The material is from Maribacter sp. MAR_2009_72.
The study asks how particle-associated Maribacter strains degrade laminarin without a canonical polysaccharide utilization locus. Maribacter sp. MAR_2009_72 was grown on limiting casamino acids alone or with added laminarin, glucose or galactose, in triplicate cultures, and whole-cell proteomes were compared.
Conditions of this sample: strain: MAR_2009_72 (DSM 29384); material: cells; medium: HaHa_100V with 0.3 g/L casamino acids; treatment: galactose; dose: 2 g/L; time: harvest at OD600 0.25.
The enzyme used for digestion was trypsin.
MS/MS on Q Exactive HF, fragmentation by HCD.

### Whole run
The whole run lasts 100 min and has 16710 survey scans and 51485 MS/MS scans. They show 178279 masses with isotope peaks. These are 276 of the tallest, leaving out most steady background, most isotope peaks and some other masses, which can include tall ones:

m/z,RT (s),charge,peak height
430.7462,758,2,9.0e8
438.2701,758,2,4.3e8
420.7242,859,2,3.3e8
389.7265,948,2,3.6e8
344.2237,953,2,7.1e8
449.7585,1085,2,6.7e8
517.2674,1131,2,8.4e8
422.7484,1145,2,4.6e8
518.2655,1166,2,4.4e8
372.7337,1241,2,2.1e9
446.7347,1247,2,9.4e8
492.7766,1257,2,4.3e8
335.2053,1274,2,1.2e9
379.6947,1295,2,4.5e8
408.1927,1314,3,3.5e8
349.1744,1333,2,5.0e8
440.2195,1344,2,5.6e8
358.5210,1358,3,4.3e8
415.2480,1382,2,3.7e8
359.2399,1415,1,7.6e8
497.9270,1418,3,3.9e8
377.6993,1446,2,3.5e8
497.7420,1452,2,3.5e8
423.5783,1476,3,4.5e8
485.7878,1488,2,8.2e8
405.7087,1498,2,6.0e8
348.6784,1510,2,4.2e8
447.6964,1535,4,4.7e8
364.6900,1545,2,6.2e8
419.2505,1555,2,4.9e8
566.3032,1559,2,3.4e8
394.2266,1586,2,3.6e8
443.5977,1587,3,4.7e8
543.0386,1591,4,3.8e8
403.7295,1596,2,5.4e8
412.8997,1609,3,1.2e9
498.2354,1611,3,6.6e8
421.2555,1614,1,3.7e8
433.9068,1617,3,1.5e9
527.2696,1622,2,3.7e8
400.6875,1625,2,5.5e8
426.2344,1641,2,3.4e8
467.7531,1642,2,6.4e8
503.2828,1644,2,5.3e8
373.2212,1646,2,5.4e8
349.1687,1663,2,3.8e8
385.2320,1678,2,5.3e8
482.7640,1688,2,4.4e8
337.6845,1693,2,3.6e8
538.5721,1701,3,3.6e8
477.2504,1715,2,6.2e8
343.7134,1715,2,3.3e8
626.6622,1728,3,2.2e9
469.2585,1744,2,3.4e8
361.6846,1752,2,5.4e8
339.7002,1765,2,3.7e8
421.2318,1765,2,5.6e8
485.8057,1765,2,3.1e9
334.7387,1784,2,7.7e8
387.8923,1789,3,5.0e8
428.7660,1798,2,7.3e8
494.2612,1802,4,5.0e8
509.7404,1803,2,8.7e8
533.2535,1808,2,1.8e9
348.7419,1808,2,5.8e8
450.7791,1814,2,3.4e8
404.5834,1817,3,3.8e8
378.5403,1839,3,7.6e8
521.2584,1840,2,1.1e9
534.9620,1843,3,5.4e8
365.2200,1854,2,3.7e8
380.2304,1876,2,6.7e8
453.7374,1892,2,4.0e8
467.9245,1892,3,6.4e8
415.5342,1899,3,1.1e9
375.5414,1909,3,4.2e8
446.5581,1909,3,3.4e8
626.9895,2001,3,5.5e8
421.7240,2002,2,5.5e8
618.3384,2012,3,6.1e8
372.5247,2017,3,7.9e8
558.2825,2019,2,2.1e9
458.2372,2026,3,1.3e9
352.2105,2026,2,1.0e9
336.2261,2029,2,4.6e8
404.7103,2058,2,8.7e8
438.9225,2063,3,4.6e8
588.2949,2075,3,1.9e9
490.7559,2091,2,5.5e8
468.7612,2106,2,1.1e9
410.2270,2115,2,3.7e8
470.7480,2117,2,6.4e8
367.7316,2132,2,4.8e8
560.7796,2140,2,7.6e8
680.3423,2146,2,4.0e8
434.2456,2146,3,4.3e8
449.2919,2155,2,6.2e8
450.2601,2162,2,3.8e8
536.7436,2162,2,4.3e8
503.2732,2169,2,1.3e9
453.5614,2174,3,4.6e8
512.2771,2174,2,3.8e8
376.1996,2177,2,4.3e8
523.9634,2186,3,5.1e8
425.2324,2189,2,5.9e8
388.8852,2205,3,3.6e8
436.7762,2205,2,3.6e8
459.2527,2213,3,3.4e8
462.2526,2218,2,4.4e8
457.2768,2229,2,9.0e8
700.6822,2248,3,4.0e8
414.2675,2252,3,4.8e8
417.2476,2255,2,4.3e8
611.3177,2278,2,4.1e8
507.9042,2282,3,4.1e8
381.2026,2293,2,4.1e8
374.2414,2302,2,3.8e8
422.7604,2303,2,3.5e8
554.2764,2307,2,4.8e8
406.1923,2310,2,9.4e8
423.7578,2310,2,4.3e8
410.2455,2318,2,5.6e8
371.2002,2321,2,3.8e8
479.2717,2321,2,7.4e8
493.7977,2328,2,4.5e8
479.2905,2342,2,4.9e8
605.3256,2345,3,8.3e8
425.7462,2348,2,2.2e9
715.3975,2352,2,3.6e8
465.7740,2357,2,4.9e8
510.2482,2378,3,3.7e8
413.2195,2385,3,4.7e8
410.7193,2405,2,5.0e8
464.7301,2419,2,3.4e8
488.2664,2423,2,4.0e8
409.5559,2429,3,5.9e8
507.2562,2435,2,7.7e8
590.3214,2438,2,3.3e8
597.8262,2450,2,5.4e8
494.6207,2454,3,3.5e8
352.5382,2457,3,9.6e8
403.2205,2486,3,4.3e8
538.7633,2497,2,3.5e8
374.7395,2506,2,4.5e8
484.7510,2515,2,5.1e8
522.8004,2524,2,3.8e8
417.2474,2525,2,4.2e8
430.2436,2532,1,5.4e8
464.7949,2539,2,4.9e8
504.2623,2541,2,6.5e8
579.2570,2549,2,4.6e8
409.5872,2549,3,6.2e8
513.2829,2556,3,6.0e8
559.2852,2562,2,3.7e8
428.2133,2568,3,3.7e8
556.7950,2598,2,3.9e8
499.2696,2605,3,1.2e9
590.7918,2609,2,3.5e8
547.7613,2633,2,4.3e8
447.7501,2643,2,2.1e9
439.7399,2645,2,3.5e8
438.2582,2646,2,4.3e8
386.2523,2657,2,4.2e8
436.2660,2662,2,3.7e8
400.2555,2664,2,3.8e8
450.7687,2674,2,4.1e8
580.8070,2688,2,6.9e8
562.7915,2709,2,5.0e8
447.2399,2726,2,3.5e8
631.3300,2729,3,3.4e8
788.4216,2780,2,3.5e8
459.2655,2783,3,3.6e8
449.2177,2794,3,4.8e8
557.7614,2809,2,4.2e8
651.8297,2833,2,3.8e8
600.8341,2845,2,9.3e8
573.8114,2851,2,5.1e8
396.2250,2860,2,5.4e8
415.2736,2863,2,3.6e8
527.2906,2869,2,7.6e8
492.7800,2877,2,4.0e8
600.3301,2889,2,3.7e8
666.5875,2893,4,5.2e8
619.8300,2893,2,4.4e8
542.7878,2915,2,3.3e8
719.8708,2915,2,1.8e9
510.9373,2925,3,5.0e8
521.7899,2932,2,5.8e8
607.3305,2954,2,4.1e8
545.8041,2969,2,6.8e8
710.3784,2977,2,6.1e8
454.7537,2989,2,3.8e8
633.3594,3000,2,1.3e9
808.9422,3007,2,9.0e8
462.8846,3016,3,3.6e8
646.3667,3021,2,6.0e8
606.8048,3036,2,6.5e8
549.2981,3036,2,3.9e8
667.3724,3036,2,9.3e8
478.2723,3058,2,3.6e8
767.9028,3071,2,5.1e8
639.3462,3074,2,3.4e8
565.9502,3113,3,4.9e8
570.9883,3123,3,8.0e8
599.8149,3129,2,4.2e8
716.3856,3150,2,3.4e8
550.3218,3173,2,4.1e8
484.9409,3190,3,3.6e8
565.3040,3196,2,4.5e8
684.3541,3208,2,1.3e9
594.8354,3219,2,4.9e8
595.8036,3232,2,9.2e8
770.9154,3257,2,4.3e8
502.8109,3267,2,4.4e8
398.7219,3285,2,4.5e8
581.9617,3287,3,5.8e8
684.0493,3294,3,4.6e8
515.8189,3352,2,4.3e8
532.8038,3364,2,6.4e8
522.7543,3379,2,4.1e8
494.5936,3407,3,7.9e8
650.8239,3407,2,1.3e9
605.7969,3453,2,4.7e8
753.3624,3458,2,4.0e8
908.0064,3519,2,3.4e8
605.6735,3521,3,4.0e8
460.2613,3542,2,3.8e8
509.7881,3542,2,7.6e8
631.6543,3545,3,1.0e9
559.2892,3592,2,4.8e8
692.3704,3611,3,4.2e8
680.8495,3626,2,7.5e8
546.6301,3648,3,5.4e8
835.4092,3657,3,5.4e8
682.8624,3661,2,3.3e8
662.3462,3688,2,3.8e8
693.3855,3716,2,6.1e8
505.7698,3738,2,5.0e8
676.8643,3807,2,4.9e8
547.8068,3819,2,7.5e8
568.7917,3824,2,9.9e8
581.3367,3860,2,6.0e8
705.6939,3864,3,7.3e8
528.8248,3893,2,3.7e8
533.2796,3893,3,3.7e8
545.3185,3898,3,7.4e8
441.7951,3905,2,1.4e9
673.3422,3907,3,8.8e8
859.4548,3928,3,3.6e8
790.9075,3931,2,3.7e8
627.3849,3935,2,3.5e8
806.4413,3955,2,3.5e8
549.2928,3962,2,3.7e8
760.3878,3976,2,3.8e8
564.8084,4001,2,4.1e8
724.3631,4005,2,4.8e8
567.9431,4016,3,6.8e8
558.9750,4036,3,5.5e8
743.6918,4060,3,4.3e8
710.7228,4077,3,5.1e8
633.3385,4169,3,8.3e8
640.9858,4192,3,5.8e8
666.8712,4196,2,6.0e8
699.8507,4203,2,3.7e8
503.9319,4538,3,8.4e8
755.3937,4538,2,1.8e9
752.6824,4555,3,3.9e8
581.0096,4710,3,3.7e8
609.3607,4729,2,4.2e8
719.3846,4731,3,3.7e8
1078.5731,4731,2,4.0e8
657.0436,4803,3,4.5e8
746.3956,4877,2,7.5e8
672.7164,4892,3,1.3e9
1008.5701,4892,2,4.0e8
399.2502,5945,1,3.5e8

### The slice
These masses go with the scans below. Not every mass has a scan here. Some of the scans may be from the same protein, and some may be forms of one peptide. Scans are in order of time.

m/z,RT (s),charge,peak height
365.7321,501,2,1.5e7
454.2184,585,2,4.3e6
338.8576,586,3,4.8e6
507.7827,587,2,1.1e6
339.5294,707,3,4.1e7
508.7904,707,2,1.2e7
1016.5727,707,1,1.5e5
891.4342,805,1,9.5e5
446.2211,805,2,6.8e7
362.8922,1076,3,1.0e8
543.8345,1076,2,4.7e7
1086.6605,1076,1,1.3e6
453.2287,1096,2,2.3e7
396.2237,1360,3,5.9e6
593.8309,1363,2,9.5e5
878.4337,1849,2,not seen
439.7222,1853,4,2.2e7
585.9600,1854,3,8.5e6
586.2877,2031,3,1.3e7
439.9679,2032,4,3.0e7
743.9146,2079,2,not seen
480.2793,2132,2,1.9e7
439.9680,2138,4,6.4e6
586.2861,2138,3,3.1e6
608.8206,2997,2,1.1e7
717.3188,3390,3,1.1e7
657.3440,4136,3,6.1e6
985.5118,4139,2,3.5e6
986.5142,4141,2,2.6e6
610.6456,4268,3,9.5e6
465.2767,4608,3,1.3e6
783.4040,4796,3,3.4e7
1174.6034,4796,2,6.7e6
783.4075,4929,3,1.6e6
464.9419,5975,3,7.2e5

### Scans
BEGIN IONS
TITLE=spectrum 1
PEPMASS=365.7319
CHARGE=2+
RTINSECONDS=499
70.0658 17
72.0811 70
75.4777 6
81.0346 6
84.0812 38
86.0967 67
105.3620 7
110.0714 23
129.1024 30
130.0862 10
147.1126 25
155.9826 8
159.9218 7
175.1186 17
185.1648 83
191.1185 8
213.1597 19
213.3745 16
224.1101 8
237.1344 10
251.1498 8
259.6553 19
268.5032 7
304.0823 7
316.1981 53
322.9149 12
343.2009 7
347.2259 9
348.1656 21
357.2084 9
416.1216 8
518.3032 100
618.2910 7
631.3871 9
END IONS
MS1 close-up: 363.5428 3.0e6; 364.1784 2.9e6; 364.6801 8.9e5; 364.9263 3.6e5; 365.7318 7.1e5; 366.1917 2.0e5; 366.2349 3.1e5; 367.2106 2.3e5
Proposed peptide: VLGGTKR, probability 30%
From: Large ribosomal subunit protein uL14 (rplN, A0A1H4NAE6, Maribacter dokdonensis), if the peptide is right
Explained peaks: y1 = 175.1186, y5 = 518.3032, y5²⁺ = 259.6553, y6 = 631.3871, y6²⁺ = 316.1981, b2 = 213.1597, a2 = 185.1648, immonium V = 72.0811, immonium K-NH3 = 84.0812, immonium L/I = 86.0967

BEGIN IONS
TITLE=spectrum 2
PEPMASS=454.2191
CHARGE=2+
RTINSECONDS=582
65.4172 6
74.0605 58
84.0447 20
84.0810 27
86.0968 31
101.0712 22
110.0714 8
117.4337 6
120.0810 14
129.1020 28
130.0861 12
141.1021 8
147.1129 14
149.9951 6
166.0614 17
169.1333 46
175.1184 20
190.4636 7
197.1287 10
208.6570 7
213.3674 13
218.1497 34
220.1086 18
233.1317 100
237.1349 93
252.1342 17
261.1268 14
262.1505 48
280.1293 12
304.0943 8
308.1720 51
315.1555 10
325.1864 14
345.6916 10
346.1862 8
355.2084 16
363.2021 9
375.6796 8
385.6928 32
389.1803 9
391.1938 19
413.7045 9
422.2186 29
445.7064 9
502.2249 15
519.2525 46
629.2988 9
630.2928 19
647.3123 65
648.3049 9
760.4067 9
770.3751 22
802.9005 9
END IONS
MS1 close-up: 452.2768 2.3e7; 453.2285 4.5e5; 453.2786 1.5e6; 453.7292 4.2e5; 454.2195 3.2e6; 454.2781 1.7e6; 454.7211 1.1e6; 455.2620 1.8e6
Proposed peptide: M[Oxidation]LQQESR, probability 99%
From: Large ribosomal subunit protein uL14 (rplN, A0A1H4NAE6, Maribacter dokdonensis)
Explained peaks: y1 = 175.1184, y2 = 262.1505, y3 = 391.1938, y4 = 519.2525, y5 = 647.3123, b2 = 261.1268, b3 = 389.1803, y4-NH3 = 502.2249, y5-H2O = 629.2988, y5-NH3 = 630.2928, y5-H2O²⁺ = 315.1555, b2-CH4SO = 197.1287, b3-CH4SO = 325.1864, a2 = 233.1317, precursor-CH4SO²⁺ = 422.2186, precursor-NH3²⁺ = 445.7064, immonium E-H2O = 84.0447, immonium L/I = 86.0968, immonium Q = 101.0712

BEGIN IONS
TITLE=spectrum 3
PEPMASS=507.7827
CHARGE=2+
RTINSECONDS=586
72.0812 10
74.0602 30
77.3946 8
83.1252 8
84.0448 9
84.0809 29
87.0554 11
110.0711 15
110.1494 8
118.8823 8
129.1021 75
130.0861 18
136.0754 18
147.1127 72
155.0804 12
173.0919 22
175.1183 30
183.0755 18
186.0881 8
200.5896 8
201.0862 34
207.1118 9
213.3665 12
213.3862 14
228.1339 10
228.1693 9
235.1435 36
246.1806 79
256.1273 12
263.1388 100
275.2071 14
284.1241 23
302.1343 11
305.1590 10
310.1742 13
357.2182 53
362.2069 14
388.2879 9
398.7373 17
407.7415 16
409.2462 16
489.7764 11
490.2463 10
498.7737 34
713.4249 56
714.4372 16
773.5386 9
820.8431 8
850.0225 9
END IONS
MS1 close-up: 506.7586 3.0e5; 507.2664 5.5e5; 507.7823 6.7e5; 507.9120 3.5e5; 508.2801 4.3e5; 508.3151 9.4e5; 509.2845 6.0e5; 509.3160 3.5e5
Proposed peptide: EATPNGGIKK, probability 85%
From: Large ribosomal subunit protein uL14 (rplN, A0A1H4NAE6, Maribacter dokdonensis)
Explained peaks: y1 = 147.1127, y2 = 275.2071, y3 = 388.2879, y7 = 713.4249, y7²⁺ = 357.2182, y8²⁺ = 407.7415, b2 = 201.0862, b3 = 302.1343, y1-H2O = 129.1021, y1-NH3 = 130.0861, y8-H2O²⁺ = 398.7373, b2-H2O = 183.0755, b3-H2O = 284.1241, a2 = 173.0919, precursor-H2O²⁺ = 498.7737, internal GGI = 228.1339, immonium T = 74.0602, immonium E-H2O = 84.0448, immonium K-NH3 = 84.0809, immonium N = 87.0554

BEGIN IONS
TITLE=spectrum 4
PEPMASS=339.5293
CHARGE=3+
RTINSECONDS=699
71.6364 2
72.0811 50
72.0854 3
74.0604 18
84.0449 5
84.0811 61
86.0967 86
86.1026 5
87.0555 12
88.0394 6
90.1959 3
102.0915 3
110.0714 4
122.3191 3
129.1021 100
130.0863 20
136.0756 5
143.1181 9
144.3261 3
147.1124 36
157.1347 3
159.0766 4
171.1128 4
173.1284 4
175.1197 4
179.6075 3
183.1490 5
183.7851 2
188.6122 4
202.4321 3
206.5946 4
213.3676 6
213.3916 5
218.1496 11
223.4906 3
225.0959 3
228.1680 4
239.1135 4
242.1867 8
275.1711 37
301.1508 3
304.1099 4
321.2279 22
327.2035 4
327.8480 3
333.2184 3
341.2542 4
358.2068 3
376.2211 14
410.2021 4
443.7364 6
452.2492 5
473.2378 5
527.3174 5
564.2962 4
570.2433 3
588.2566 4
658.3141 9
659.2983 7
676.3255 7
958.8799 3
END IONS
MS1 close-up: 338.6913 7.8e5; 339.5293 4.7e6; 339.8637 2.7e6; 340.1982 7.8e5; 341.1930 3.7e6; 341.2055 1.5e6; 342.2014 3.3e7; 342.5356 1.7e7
Proposed peptide: LKVADNTGAK, probability 99%
From: Large ribosomal subunit protein uL14 (rplN, A0A1H4NAE6, Maribacter dokdonensis)
Explained peaks: y1 = 147.1124, y1²⁺ = 74.0604, y2 = 218.1496, y3 = 275.1711, y4 = 376.2211, y4²⁺ = 188.6122, y7 = 676.3255, y9²⁺ = 452.2492, b2 = 242.1867, b3 = 341.2542, b5 = 527.3174, y1-H2O = 129.1021, y1-NH3 = 130.0863, y4-H2O = 358.2068, y4-H2O²⁺ = 179.6075, y5-NH3 = 473.2378, y6-NH3 = 588.2566, y7-H2O = 658.3141, y7-NH3 = 659.2983, y9-NH3²⁺ = 443.7364, internal VA-CO = 143.1181, internal TG = 159.0766, internal VA = 171.1128, immonium V = 72.0811, immonium K-NH3 = 84.0811, immonium L/I = 86.0967, immonium N = 87.0555, immonium D = 88.0394

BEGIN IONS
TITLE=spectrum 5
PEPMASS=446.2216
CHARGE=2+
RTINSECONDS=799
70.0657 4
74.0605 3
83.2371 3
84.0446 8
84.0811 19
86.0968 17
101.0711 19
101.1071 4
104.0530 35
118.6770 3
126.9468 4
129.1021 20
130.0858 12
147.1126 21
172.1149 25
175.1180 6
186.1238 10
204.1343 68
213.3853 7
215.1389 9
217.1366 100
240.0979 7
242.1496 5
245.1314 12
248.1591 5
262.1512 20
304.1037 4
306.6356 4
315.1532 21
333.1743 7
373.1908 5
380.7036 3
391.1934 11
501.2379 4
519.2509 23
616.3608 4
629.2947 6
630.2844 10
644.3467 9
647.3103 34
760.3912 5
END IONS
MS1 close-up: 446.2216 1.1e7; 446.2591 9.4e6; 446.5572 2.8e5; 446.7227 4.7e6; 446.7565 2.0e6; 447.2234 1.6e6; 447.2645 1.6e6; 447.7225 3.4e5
Compared with scan 2, this peptide measures about 16.00 Da lighter. Recurring here: that scan's y1, y2, y3, y4 and y5. Shifted by that mass: that scan's b2 to 245.1314, b3 to 373.1908.
Proposed peptide: MLQQESR, probability 99%
From: Large ribosomal subunit protein uL14 (rplN, A0A1H4NAE6, Maribacter dokdonensis)
Explained peaks: y1 = 175.1180, y2 = 262.1512, y3 = 391.1934, y4 = 519.2509, y5 = 647.3103, y6 = 760.3912, y6²⁺ = 380.7036, b2 = 245.1314, b3 = 373.1908, b5 = 630.2844, y4-H2O = 501.2379, y5-H2O = 629.2947, y5-H2O²⁺ = 315.1532, a2 = 217.1366, internal LQ = 242.1496, immonium E-H2O = 84.0446, immonium L/I = 86.0968, immonium Q = 101.0711, immonium M = 104.0530

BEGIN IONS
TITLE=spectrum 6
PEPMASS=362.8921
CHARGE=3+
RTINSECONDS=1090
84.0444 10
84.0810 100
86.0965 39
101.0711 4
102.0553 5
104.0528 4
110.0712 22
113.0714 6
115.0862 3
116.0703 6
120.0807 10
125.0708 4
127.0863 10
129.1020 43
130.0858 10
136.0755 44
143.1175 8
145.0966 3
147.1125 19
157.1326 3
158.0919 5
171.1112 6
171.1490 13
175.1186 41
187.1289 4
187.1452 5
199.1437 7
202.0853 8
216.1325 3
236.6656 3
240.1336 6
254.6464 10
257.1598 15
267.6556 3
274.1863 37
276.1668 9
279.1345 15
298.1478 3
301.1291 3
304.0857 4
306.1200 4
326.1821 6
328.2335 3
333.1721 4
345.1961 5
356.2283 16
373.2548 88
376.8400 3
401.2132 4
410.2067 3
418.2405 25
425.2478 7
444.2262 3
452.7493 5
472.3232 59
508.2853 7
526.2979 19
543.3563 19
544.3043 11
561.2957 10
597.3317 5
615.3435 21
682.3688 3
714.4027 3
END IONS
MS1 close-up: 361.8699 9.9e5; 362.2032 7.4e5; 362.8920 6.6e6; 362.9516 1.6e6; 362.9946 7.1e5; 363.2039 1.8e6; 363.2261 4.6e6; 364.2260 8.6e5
Proposed peptide: KGAVSTAVVVR, probability 99%
From: Large ribosomal subunit protein uL14 (rplN, A0A1H4NAE6, Maribacter dokdonensis)
Explained peaks: y1 = 175.1186, y2 = 274.1863, y3 = 373.2548, y3²⁺ = 187.1289, y4 = 472.3232, y4²⁺ = 236.6656, y5 = 543.3563, b3 = 257.1598, b4 = 356.2283, b6 = 544.3043, b7 = 615.3435, y1-NH3 = 158.0919, b3-NH3 = 240.1336, b3-H2O²⁺ = 120.0807, b5-H2O = 425.2478, b6-H2O = 526.2979, b7-H2O = 597.3317, a4 = 328.2335, internal AV-CO = 143.1175, internal AV = 171.1112, internal VV-CO = 171.1490, internal VV = 199.1437, immonium K-NH3 = 84.0810

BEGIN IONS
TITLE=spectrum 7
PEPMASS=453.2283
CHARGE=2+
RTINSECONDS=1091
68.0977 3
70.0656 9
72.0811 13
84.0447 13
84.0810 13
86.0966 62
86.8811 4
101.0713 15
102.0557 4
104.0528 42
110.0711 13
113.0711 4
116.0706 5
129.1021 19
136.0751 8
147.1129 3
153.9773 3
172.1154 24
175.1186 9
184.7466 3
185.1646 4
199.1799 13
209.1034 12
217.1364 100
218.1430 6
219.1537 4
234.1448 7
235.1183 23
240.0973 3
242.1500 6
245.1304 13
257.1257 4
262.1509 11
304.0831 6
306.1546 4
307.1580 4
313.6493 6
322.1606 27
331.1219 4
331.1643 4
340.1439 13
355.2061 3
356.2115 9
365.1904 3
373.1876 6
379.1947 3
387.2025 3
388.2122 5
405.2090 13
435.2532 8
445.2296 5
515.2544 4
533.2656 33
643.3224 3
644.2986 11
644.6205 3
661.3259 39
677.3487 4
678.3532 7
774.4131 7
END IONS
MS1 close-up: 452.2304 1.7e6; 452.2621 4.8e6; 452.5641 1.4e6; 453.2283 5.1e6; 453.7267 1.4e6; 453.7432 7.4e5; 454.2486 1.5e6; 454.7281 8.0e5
Relative to scan 5, the neutral mass is about 14.01 Da heavier. The peaks in common include scan 5's b2, b3, y1 and y2. Moved by the same mass: that scan's b5 to 644.2986, y3 to 405.2090, y4 to 533.2656, y5 to 661.3259, y6 to 774.4131.
Proposed peptide: MLQQE[Methyl]SR, probability 85%
From: Large ribosomal subunit protein uL14 (rplN, A0A1H4NAE6, Maribacter dokdonensis)
Explained peaks: y1 = 175.1186, y2 = 262.1509, y3 = 405.2090, y4 = 533.2656, y5 = 661.3259, y5²⁺ = 331.1643, y6 = 774.4131, b2 = 245.1304, b3 = 373.1876, b5 = 644.2986, y3-H2O = 387.2025, y4-H2O = 515.2544, y5-H2O = 643.3224, y5-H2O²⁺ = 322.1606, y6-NH3²⁺ = 379.1947, a2 = 217.1364, internal LQ = 242.1500, internal QQ = 257.1257, immonium Q-NH3 = 84.0447, immonium L/I = 86.0966, immonium Q = 101.0713, immonium M = 104.0528

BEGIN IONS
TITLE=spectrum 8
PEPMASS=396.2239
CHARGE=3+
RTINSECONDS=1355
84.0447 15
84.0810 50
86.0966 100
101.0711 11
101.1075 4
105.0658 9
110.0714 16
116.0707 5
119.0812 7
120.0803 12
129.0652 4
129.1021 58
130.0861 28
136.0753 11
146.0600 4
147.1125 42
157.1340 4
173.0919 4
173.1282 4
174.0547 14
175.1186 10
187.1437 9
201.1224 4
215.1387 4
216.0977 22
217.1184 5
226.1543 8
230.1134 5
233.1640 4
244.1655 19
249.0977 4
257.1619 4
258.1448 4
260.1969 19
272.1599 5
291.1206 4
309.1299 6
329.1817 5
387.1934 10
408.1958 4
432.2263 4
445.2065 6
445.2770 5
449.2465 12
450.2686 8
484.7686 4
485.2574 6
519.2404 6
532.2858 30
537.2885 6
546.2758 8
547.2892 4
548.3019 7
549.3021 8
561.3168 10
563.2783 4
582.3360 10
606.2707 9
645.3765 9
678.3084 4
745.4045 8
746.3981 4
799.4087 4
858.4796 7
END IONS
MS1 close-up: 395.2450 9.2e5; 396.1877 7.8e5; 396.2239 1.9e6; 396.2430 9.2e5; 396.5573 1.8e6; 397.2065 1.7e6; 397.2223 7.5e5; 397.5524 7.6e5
Proposed peptide: ISQLYHAVQK, probability 99%
Explained peaks: y1 = 147.1125, y4 = 445.2770, y5 = 582.3360, y6 = 745.4045, y7 = 858.4796, y9²⁺ = 537.2885, b2 = 201.1224, b3 = 329.1817, y1-H2O = 129.1021, y1-NH3 = 130.0861, y2-H2O = 257.1619, y2-NH3 = 258.1448, y8-NH3²⁺ = 485.2574, a2 = 173.1282, immonium Q-NH3 = 84.0447, immonium K-NH3 = 84.0810, immonium L/I = 86.0966, immonium Q = 101.0711, immonium K = 101.1075, immonium H = 110.0714, immonium Y = 136.0753

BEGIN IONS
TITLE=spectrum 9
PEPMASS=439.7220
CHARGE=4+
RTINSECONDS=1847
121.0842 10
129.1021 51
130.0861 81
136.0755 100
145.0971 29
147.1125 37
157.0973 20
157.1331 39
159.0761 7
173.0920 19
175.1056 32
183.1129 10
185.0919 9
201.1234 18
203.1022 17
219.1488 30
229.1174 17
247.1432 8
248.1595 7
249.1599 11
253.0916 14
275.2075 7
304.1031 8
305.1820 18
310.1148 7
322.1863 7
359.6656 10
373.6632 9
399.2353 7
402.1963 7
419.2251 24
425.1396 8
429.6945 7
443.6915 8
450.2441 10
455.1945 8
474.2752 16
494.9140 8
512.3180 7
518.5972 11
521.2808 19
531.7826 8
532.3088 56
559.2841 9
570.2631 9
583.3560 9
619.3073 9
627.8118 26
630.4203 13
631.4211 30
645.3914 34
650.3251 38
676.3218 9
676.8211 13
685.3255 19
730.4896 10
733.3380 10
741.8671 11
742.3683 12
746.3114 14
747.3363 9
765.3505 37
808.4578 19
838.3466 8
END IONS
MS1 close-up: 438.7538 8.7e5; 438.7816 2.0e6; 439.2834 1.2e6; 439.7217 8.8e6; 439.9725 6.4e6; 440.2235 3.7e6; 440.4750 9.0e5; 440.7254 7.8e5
Proposed peptide: TTAIDHGDHYILNGTK, probability 99%
Explained peaks: y1 = 147.1125, y2 = 248.1595, y3 = 305.1820, y4 = 419.2251, y5 = 532.3088, y6 = 645.3914, y7 = 808.4578, y10²⁺ = 559.2841, y11²⁺ = 627.8118, y12²⁺ = 685.3255, y13²⁺ = 741.8671, y13³⁺ = 494.9140, y14³⁺ = 518.5972, b2 = 203.1022, y1-H2O = 129.1021, y1-NH3 = 130.0861, y4-NH3 = 402.1963, y11-NH3²⁺ = 619.3073, y12-H2O²⁺ = 676.3218, y12-NH3²⁺ = 676.8211, b2-H2O = 185.0919, a2 = 175.1056, internal TA-CO = 145.0971, internal GT = 159.0761, internal TA = 173.0920, internal ID-CO = 201.1234, internal ID = 229.1174, internal DH = 253.0916, internal DHG = 310.1148, internal DHGD = 425.1396, immonium Y = 136.0755, y13²⁺ 13C = 742.3683

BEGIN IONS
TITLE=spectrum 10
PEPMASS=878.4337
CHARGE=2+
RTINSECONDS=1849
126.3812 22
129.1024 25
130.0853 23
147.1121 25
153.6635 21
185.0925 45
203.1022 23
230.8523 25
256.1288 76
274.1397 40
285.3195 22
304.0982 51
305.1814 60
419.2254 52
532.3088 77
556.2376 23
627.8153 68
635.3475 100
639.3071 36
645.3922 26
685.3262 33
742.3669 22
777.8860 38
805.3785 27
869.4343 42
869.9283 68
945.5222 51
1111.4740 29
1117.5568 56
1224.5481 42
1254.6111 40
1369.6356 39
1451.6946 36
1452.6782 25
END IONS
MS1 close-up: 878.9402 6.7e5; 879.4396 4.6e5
Same neutral mass as scan 9, at another charge and at about the same time. The peaks in common include that scan's b2, y1, y3, y4, y5, y6, y11²⁺ and y12²⁺.
Proposed peptide: TTAIDHGDHYILNGTK, probability 99%
Explained peaks: y1 = 147.1121, y3 = 305.1814, y4 = 419.2254, y5 = 532.3088, y6 = 645.3922, y8 = 945.5222, y10 = 1117.5568, y11 = 1254.6111, y11²⁺ = 627.8153, y12 = 1369.6356, y12²⁺ = 685.3262, b2 = 203.1022, b3 = 274.1397, b6 = 639.3071, b10 = 1111.4740, b10²⁺ = 556.2376, b11 = 1224.5481, b13 = 1451.6946, b15²⁺ = 805.3785, y1-H2O = 129.1024, y1-NH3 = 130.0853, b2-H2O = 185.0925, b3-H2O = 256.1288, precursor-H2O²⁺ = 869.4343, precursor-NH3²⁺ = 869.9283

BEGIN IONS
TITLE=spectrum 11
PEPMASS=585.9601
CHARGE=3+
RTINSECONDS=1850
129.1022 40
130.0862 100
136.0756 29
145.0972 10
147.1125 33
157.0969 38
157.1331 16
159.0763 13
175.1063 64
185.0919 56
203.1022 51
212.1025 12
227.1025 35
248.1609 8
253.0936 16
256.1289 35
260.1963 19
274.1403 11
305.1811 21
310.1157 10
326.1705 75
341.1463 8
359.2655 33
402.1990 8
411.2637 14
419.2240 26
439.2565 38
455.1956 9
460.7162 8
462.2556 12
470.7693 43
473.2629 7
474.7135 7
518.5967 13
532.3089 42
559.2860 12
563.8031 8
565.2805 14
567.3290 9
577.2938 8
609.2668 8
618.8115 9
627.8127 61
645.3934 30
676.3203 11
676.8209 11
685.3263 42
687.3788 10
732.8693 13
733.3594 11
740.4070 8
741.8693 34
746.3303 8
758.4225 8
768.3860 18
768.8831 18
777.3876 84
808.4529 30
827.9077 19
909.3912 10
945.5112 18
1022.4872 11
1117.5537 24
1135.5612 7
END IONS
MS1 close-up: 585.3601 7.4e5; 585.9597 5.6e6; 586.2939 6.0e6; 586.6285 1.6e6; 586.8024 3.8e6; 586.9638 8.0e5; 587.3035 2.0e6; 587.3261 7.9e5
Same neutral mass as scan 9, in a different charge state and at about the same time. Recurring here: scan 9's y5, y6, y7, y10²⁺, y11²⁺, y12²⁺, y13²⁺ and y14³⁺.
Proposed peptide: TTAIDHGDHYILNGTK, probability 99%
Explained peaks: y1 = 147.1125, y2 = 248.1609, y3 = 305.1811, y4 = 419.2240, y5 = 532.3089, y6 = 645.3934, y7 = 808.4529, y8 = 945.5112, y8²⁺ = 473.2629, y10 = 1117.5537, y10²⁺ = 559.2860, y11²⁺ = 627.8127, y12²⁺ = 685.3263, y13²⁺ = 741.8693, y14²⁺ = 777.3876, y14³⁺ = 518.5967, y15²⁺ = 827.9077, b2 = 203.1022, b3 = 274.1403, b9²⁺ = 474.7135, y1-H2O = 129.1022, y1-NH3 = 130.0862, y4-NH3 = 402.1990, y11-H2O²⁺ = 618.8115, y12-H2O²⁺ = 676.3203, y12-NH3²⁺ = 676.8209, y13-H2O²⁺ = 732.8693, y13-NH3²⁺ = 733.3594, y14-H2O²⁺ = 768.3860, y14-NH3²⁺ = 768.8831, b2-H2O = 185.0919, b3-H2O = 256.1289, a2 = 175.1063, internal GT = 159.0763, internal DH = 253.0936, internal DHG = 310.1157, immonium Y = 136.0756

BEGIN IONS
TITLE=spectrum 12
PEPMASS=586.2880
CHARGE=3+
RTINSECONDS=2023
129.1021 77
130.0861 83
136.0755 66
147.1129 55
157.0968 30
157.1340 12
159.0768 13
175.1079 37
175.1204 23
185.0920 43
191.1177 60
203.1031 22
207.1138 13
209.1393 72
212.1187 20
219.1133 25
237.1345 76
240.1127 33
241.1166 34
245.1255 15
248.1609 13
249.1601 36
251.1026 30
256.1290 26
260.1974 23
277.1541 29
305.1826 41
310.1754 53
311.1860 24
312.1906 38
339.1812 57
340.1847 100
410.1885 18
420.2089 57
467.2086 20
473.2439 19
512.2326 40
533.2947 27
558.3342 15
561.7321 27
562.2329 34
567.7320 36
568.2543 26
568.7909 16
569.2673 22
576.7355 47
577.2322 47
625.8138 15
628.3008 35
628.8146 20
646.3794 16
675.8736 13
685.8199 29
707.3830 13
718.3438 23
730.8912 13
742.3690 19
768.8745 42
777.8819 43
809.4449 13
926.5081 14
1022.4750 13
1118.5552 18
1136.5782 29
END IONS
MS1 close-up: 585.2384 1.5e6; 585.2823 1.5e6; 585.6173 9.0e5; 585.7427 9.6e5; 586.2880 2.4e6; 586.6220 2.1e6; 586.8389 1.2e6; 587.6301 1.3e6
Relative to scan 9, this peptide measures about 0.98 Da heavier. Recurring here: scan 9's b2, y1, y2 and y3. Shifted by that mass, divided by the ion's charge: that scan's y4 to 420.2089, y5 to 533.2947, y6 to 646.3794, y7 to 809.4449, y11²⁺ to 628.3008.
Proposed peptide: TTAIDHGDHYILN[Deamidated]GTK, probability 99%
Explained peaks: y1 = 147.1129, y2 = 248.1609, y3 = 305.1826, y4 = 420.2089, y5 = 533.2947, y6 = 646.3794, y7 = 809.4449, y10 = 1118.5552, y11²⁺ = 628.3008, y12²⁺ = 685.8199, y13²⁺ = 742.3690, y14²⁺ = 777.8819, b2 = 203.1031, y1-H2O = 129.1021, y1-NH3 = 130.0861, y14-H2O²⁺ = 768.8745, b2-H2O = 185.0920, b3-H2O = 256.1290, a2 = 175.1079, immonium Y = 136.0755

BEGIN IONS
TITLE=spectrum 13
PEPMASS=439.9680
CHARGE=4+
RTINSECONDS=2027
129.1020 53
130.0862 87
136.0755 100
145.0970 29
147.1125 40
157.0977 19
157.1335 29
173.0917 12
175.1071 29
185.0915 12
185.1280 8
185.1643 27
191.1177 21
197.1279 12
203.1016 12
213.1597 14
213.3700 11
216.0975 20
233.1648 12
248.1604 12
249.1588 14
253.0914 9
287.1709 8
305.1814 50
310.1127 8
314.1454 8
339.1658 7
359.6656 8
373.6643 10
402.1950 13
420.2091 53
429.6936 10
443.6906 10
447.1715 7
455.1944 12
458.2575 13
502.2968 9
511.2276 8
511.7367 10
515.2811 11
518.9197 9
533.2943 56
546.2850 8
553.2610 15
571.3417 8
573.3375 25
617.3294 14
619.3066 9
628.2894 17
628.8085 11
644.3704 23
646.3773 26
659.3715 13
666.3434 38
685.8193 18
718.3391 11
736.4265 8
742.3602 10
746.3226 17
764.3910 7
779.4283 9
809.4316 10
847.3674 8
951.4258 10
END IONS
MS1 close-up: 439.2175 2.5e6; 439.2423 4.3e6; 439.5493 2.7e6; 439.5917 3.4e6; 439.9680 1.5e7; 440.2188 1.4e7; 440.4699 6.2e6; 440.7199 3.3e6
Same neutral mass as scan 12, at another charge and at about the same time. Shared peaks include scan 12's y2, y3, y4, y5, y6, y7, y12²⁺ and y13²⁺.
Proposed peptide: TTAIDHGDHYILN[Deamidated]GTK, probability 99%
Explained peaks: y1 = 147.1125, y2 = 248.1604, y3 = 305.1814, y4 = 420.2091, y5 = 533.2943, y6 = 646.3773, y7 = 809.4316, y12²⁺ = 685.8193, y13²⁺ = 742.3602, y14³⁺ = 518.9197, b2 = 203.1016, y1-H2O = 129.1020, y1-NH3 = 130.0862, y3-H2O = 287.1709, y4-H2O = 402.1950, y5-H2O = 515.2811, y11-H2O²⁺ = 619.3066, b2-H2O = 185.0915, a2 = 175.1071, internal TA-CO = 145.0970, internal AI-CO = 157.1335, internal TA = 173.0917, internal AI = 185.1280, internal DH = 253.0914, internal DHG = 310.1127, internal HGDH = 447.1715, immonium Y = 136.0755

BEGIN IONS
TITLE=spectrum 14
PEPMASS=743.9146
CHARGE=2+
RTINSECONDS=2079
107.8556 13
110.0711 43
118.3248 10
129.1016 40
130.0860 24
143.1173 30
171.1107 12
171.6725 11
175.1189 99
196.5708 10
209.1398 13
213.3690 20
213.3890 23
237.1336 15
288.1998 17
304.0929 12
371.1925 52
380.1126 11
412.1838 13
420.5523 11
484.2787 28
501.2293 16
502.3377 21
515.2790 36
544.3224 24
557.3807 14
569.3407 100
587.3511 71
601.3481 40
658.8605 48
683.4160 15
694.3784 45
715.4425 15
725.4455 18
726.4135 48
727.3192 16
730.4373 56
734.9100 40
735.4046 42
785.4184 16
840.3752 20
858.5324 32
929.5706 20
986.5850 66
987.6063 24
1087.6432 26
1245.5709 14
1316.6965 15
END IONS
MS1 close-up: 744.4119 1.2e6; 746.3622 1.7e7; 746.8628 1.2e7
Proposed peptide: VADNTGAKEVLTIR, probability 99%
From: Large ribosomal subunit protein uL14 (rplN, A0A1H4NAE6, Maribacter dokdonensis)
Explained peaks: y1 = 175.1189, y2 = 288.1998, y4 = 502.3377, y6 = 730.4373, y7 = 858.5324, y8 = 929.5706, y9 = 986.5850, y10 = 1087.6432, y10²⁺ = 544.3224, y11²⁺ = 601.3481, y12 = 1316.6965, y12²⁺ = 658.8605, y13²⁺ = 694.3784, b2 = 171.1107, b5 = 501.2293, a2 = 143.1173, precursor-H2O²⁺ = 734.9100, precursor-NH3²⁺ = 735.4046

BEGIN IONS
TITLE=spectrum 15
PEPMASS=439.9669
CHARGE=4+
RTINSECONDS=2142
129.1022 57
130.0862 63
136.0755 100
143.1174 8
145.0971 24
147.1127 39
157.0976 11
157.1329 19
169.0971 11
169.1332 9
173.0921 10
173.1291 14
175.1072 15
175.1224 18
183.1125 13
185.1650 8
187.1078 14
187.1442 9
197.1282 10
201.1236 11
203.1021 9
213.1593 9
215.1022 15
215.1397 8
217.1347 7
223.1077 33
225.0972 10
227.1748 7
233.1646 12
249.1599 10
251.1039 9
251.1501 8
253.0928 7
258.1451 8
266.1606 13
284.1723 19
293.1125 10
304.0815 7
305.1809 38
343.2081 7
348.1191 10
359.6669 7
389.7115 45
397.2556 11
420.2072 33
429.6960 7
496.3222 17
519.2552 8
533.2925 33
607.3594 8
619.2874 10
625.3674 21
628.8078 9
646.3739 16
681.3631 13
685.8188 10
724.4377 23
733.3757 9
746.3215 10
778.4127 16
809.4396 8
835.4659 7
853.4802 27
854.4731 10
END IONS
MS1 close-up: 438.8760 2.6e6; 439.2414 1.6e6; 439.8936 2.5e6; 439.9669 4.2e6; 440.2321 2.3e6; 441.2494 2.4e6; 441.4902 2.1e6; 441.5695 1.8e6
The same neutral mass as scan 12, at another charge, but 2 min later. Recurring here: scan 12's b2, y1, y3, y4, y5, y6, y7 and y12²⁺.
Proposed peptide: TTAIDHGDHYILN[Deamidated]GTK, probability 99%
Explained peaks: y1 = 147.1127, y3 = 305.1809, y4 = 420.2072, y5 = 533.2925, y6 = 646.3739, y7 = 809.4396, y12²⁺ = 685.8188, b2 = 203.1021, y1-H2O = 129.1022, y1-NH3 = 130.0862, y5-H2O²⁺ = 258.1451, a2 = 175.1072, immonium Y = 136.0755

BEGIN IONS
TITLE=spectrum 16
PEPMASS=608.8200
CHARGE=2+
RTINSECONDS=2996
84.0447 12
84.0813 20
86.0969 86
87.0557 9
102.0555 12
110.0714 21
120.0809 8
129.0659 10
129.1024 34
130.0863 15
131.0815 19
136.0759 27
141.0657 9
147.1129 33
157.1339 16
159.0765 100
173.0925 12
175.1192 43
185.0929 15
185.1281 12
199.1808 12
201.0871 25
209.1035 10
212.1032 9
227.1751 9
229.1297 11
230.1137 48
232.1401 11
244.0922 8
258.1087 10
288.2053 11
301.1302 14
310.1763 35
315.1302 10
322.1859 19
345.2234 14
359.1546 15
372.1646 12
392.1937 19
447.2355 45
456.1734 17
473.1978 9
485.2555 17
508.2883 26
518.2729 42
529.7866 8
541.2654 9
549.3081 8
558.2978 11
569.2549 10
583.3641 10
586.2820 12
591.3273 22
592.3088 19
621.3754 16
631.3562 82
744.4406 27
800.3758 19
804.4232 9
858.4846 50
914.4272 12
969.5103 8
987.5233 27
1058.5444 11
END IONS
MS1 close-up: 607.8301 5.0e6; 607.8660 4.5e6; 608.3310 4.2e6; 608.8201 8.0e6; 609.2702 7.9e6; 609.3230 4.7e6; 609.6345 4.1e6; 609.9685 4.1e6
Proposed peptide: TGAENILAHYK, probability 99%
Explained peaks: y1 = 147.1129, y2 = 310.1763, y3 = 447.2355, y4 = 518.2729, y5 = 631.3562, y6 = 744.4406, y7 = 858.4846, y8 = 987.5233, y9²⁺ = 529.7866, y10²⁺ = 558.2978, b2 = 159.0765, b3 = 230.1137, b4 = 359.1546, b5 = 473.1978, b6 = 586.2820, y1-H2O = 129.1024, y1-NH3 = 130.0863, y8-H2O = 969.5103, b2-H2O = 141.0657, b3-H2O = 212.1032, b5-NH3 = 456.1734, b6-NH3 = 569.2549, a2 = 131.0815, internal GA = 129.0659, internal LA-CO = 157.1339, internal AE-CO = 173.0925, internal LA = 185.1281, internal IL-CO = 199.1808, internal AE = 201.0871, internal AH = 209.1035, internal IL = 227.1751, internal EN = 244.0922, internal GAE = 258.1087, internal HY = 301.1302, internal AEN = 315.1302, internal LAH = 322.1859, internal AHY = 372.1646, immonium E-H2O = 84.0447, immonium K-NH3 = 84.0813, immonium L/I = 86.0969, immonium N = 87.0557, immonium E = 102.0555, immonium H = 110.0714, immonium Y = 136.0759

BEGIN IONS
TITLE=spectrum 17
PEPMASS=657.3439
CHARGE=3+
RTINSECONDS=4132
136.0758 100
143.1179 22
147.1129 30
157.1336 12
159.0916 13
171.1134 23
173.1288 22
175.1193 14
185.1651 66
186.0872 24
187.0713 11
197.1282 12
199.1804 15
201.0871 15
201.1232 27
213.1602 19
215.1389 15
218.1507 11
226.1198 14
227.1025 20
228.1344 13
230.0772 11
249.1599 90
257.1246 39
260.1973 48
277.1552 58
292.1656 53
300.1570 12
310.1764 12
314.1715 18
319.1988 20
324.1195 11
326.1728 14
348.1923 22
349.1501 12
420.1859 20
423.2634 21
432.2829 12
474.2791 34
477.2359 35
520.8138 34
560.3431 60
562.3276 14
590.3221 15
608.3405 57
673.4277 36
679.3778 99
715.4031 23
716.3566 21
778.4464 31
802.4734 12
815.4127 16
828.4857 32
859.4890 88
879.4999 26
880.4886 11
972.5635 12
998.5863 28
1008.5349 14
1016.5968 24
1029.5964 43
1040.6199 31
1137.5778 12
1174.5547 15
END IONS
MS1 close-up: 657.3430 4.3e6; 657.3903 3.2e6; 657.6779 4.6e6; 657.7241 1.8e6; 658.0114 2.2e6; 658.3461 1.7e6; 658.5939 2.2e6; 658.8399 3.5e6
Proposed peptide: YLAEIGSVEETVAGQYKI, probability 99%
Explained peaks: y2 = 260.1973, y3 = 423.2634, y5 = 608.3405, y6 = 679.3778, y7 = 778.4464, y8 = 879.4999, y9 = 1008.5349, y10 = 1137.5778, b2 = 277.1552, b3 = 348.1923, b4 = 477.2359, b5 = 590.3221, b7-H2O = 716.3566, b11-H2O = 1174.5547, a2 = 249.1599, a5 = 562.3276, internal VAG = 228.1344, internal AGQ = 257.1246, internal EIG = 300.1570, internal LAE = 314.1715, internal GQY = 349.1501, internal AGQY = 420.1859, immonium Y = 136.0758
Likely interfering peptide: IKDTTVGILGLGELGALTAK [z=3] - y1 = 147.1129, y2 = 218.1507, y3 = 319.1988, y4 = 432.2829, y6 = 560.3431, y7 = 673.4277, b7 = 715.4031, y8 = 802.4734, b8 = 828.4857, y9 = 859.4890, b10 = 998.5863, y11 = 1029.5964

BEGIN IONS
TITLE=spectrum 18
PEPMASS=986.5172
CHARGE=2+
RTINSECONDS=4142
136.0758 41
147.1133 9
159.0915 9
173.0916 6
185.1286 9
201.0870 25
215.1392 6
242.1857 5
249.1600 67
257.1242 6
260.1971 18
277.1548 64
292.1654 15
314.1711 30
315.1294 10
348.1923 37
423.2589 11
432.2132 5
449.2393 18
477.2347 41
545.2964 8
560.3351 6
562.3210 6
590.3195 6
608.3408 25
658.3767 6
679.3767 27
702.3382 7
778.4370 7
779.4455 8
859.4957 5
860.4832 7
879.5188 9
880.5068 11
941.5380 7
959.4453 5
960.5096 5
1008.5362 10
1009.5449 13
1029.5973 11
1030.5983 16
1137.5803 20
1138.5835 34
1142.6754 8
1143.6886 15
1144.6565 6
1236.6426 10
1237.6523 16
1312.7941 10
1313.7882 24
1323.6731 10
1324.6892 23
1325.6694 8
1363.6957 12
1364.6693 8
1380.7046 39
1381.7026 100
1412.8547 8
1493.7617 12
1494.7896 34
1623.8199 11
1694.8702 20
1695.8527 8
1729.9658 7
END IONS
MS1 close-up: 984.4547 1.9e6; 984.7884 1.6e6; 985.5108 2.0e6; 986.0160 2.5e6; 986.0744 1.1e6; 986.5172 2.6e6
Proposed peptide: YLAEIGSVEETVAGQYKI via the M+2 peak, probability 99%
Explained peaks: y2 = 260.1971, y3 = 423.2589, y5 = 608.3408, y6 = 679.3767, y9 = 1008.5362, y10 = 1137.5803, y11 = 1236.6426, y12 = 1323.6731, y13 = 1380.7046, b2 = 277.1548, b3 = 348.1923, b4 = 477.2347, b5 = 590.3195, y2-H2O = 242.1857, a2 = 249.1600, a4 = 449.2393, a5 = 562.3210, internal AE-CO = 173.0916, internal LA = 185.1286, internal AE = 201.0870, internal AGQ = 257.1242, internal YK = 292.1654, internal LAE = 314.1711, immonium Y = 136.0758, y9 13C = 1009.5449, y10 13C = 1138.5835, y11 13C = 1237.6523, y13 13C = 1381.7026

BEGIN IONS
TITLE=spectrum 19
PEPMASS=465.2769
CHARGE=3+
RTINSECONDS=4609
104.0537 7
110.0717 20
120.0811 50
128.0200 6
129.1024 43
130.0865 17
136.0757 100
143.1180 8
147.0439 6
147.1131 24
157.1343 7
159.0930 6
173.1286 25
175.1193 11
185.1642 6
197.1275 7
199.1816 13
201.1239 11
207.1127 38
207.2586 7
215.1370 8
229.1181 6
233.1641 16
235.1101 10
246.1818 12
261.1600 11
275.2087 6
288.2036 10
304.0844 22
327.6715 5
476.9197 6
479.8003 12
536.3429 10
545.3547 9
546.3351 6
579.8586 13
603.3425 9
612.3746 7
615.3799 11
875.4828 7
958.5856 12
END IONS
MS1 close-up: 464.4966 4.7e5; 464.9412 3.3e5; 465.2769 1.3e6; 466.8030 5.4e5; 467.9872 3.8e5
Proposed peptide: YASIGDKIVVTVK via the M+1 peak, probability 99%
From: Large ribosomal subunit protein uL14 (rplN, A0A1H4NAE6, Maribacter dokdonensis)
Explained peaks: y1 = 147.1131, y2 = 246.1818, y9 = 958.5856, y9²⁺ = 479.8003, y10²⁺ = 536.3429, y11²⁺ = 579.8586, y12²⁺ = 615.3799, b2 = 235.1101, y1-H2O = 129.1024, y1-NH3 = 130.0865, y4-NH3²⁺ = 215.1370, a2 = 207.1127, internal SI-CO = 173.1286, internal SI = 201.1239, immonium Y = 136.0757

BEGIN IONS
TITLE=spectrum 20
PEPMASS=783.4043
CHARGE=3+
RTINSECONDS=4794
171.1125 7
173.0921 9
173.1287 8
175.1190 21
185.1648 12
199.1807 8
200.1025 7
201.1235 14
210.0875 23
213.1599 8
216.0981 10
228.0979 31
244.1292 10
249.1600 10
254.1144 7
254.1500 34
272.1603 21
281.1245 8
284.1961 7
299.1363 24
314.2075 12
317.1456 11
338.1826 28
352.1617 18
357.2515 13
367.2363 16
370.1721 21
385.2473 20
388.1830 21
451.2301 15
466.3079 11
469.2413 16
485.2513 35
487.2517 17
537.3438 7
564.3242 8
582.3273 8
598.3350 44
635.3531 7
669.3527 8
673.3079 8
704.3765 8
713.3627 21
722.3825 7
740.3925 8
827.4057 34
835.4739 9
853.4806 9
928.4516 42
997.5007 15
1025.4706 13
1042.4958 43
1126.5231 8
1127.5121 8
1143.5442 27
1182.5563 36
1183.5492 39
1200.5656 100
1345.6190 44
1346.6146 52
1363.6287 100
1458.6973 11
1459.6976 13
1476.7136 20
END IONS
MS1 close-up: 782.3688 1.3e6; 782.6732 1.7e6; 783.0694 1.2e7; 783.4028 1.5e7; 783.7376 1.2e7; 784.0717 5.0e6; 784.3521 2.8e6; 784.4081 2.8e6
Proposed peptide: GSTAAVLASLIYGTNTNDLFYR via the M+1 peak, probability 99%
Explained peaks: y1 = 175.1190, y2 = 338.1826, y3 = 485.2513, y4 = 598.3350, y5 = 713.3627, y6 = 827.4057, y7 = 928.4516, y8 = 1042.4958, y9 = 1143.5442, y10 = 1200.5656, y11 = 1363.6287, y12 = 1476.7136, b4 = 317.1456, b5 = 388.1830, b6 = 487.2517, y8-NH3 = 1025.4706, y9-NH3 = 1126.5231, y10-H2O = 1182.5563, y10-NH3 = 1183.5492, y11-H2O = 1345.6190, y11-NH3 = 1346.6146, y11-H2O²⁺ = 673.3079, y12-H2O = 1458.6973, y12-NH3 = 1459.6976, b3-H2O = 228.0979, b4-H2O = 299.1363, b5-H2O = 370.1721, b6-H2O = 469.2413, b7-H2O = 582.3273, b9-H2O = 740.3925, b10-H2O = 853.4806, internal AV = 171.1125, internal TA = 173.0921, internal SL-CO = 173.1287, internal VL-CO = 185.1648, internal SL = 201.1235, internal VL = 213.1599, internal TN = 216.0981, internal TAA = 244.1292, internal LAS-H2O = 254.1500, internal LAS = 272.1603, internal AVL = 284.1961, internal SLI = 314.2075, internal LASL = 385.2473

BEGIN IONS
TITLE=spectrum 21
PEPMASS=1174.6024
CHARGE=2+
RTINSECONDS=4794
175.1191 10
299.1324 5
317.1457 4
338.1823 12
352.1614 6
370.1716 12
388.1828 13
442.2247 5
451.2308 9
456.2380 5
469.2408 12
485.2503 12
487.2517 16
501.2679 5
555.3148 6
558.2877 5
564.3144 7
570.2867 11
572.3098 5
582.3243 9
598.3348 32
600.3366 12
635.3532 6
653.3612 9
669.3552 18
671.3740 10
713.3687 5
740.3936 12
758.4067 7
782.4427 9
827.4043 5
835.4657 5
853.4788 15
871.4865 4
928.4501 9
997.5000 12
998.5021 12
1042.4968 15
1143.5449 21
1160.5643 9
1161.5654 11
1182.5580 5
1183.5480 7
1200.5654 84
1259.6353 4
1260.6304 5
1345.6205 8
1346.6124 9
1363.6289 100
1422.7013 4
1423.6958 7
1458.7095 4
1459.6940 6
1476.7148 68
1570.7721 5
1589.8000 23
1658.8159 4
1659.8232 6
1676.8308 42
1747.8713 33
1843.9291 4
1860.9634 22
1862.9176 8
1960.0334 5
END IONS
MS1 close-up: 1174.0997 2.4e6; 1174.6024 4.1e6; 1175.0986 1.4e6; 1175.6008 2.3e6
Proposed peptide: GSTAAVLASLIYGTNTNDLFYR via the M+1 peak, probability 99%
Explained peaks: y1 = 175.1191, y2 = 338.1823, y3 = 485.2503, y4 = 598.3348, y5 = 713.3687, y6 = 827.4043, y7 = 928.4501, y8 = 1042.4968, y9 = 1143.5449, y10 = 1200.5654, y11 = 1363.6289, y12 = 1476.7148, y13 = 1589.8000, y14 = 1676.8308, y15 = 1747.8713, y16 = 1860.9634, y17 = 1960.0334, b4 = 317.1457, b5 = 388.1828, b6 = 487.2517, b7 = 600.3366, b8 = 671.3740, b9 = 758.4067, b10 = 871.4865, y10-H2O = 1182.5580, y10-NH3 = 1183.5480, y11-H2O = 1345.6205, y11-NH3 = 1346.6124, y12-H2O = 1458.7095, y12-NH3 = 1459.6940, y14-H2O = 1658.8159, y16-NH3 = 1843.9291, b4-H2O = 299.1324, b5-H2O = 370.1716, b6-H2O = 469.2408, b7-H2O = 582.3243, b8-H2O = 653.3612, b9-H2O = 740.3936, b10-H2O = 853.4788, y14-H2O 13C = 1659.8232

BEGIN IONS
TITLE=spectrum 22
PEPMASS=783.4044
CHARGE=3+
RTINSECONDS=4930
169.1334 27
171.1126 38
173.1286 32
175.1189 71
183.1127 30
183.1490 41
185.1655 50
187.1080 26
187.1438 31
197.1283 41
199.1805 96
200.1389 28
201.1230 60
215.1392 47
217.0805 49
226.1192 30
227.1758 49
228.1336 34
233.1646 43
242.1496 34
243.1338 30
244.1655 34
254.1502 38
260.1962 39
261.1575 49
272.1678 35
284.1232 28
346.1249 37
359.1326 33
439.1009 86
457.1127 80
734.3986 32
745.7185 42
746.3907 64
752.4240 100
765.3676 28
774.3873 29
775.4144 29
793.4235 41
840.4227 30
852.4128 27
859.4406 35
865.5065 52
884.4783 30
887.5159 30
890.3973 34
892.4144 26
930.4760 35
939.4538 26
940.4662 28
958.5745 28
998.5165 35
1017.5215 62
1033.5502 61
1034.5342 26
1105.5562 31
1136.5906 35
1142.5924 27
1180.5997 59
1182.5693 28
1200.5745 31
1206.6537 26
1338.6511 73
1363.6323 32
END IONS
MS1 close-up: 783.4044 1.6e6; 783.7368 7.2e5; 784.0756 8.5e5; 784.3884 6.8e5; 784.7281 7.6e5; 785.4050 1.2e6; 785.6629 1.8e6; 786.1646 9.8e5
Proposed peptide: GSTAAVLASLIYGTNTNDLFYR via the M+1 peak, probability 40%
Explained peaks: y1 = 175.1189, y3²⁺ = 243.1338, y10 = 1200.5745, y11 = 1363.6323, y10-H2O = 1182.5693, y21-H2O²⁺ = 1136.5906

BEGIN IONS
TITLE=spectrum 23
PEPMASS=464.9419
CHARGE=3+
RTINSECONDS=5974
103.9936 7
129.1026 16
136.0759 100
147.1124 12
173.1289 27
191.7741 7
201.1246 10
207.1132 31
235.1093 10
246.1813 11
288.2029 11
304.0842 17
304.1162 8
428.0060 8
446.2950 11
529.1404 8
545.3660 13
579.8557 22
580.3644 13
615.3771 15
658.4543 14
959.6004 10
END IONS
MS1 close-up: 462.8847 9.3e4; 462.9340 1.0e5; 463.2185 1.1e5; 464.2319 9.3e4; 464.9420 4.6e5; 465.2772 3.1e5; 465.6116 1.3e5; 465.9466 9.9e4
Proposed peptide: YASIGDKIVVTVK, probability 99%
From: Large ribosomal subunit protein uL14 (rplN, A0A1H4NAE6, Maribacter dokdonensis)
Explained peaks: y1 = 147.1124, y2 = 246.1813, y4 = 446.2950, y5 = 545.3660, y6 = 658.4543, y11²⁺ = 579.8557, y12²⁺ = 615.3771, b2 = 235.1093, y1-H2O = 129.1026, a2 = 207.1132, internal SI-CO = 173.1289, internal SI = 201.1246, immonium Y = 136.0759

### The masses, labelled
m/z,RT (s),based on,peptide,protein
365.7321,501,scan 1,VLGGTKR (only a guess),"rplN, if the peptide is right"
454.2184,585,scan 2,M[Oxidation]LQQESR,rplN
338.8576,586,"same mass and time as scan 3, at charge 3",EATPNGGIKK,rplN
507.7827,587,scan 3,EATPNGGIKK,rplN
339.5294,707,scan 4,LKVADNTGAK,rplN
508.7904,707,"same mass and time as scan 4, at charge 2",LKVADNTGAK,rplN
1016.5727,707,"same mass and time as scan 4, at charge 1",LKVADNTGAK,rplN
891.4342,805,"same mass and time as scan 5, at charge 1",MLQQESR,rplN
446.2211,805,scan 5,MLQQESR,rplN
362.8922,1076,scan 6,KGAVSTAVVVR,rplN
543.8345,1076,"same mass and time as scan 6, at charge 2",KGAVSTAVVVR,rplN
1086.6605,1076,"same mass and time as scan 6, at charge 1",KGAVSTAVVVR,rplN
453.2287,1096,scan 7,MLQQE[Methyl]SR,rplN
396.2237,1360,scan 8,ISQLYHAVQK,-
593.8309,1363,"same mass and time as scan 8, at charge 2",ISQLYHAVQK,-
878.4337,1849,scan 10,TTAIDHGDHYILNGTK,-
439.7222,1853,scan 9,TTAIDHGDHYILNGTK,-
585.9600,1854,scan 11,TTAIDHGDHYILNGTK,-
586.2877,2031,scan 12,TTAIDHGDHYILN[Deamidated]GTK,-
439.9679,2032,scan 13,TTAIDHGDHYILN[Deamidated]GTK,-
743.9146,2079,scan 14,VADNTGAKEVLTIR,rplN
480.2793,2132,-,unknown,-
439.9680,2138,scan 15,TTAIDHGDHYILN[Deamidated]GTK,-
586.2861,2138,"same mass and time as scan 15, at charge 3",TTAIDHGDHYILN[Deamidated]GTK,-
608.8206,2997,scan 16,TGAENILAHYK,-
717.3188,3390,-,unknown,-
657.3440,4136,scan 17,YLAEIGSVEETVAGQYKI,-
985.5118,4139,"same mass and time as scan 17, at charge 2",YLAEIGSVEETVAGQYKI,-
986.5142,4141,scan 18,YLAEIGSVEETVAGQYKI via the M+2 peak,-
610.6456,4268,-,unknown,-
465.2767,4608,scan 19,YASIGDKIVVTVK via the M+1 peak,rplN
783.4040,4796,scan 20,GSTAAVLASLIYGTNTNDLFYR via the M+1 peak,-
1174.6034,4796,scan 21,GSTAAVLASLIYGTNTNDLFYR via the M+1 peak,-
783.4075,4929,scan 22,GSTAAVLASLIYGTNTNDLFYR via the M+1 peak (only a guess),-
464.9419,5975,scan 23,YASIGDKIVVTVK,rplN

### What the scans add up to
- Scans 2, 3, 4, 5, 6, 7, 14, 19 and 23: 6 peptides of Large ribosomal subunit protein uL14 (rplN, A0A1H4NAE6, Maribacter dokdonensis). These scans cover residues 1-23 and 32-64 of its 122 residues. Scan 1 may belong here too.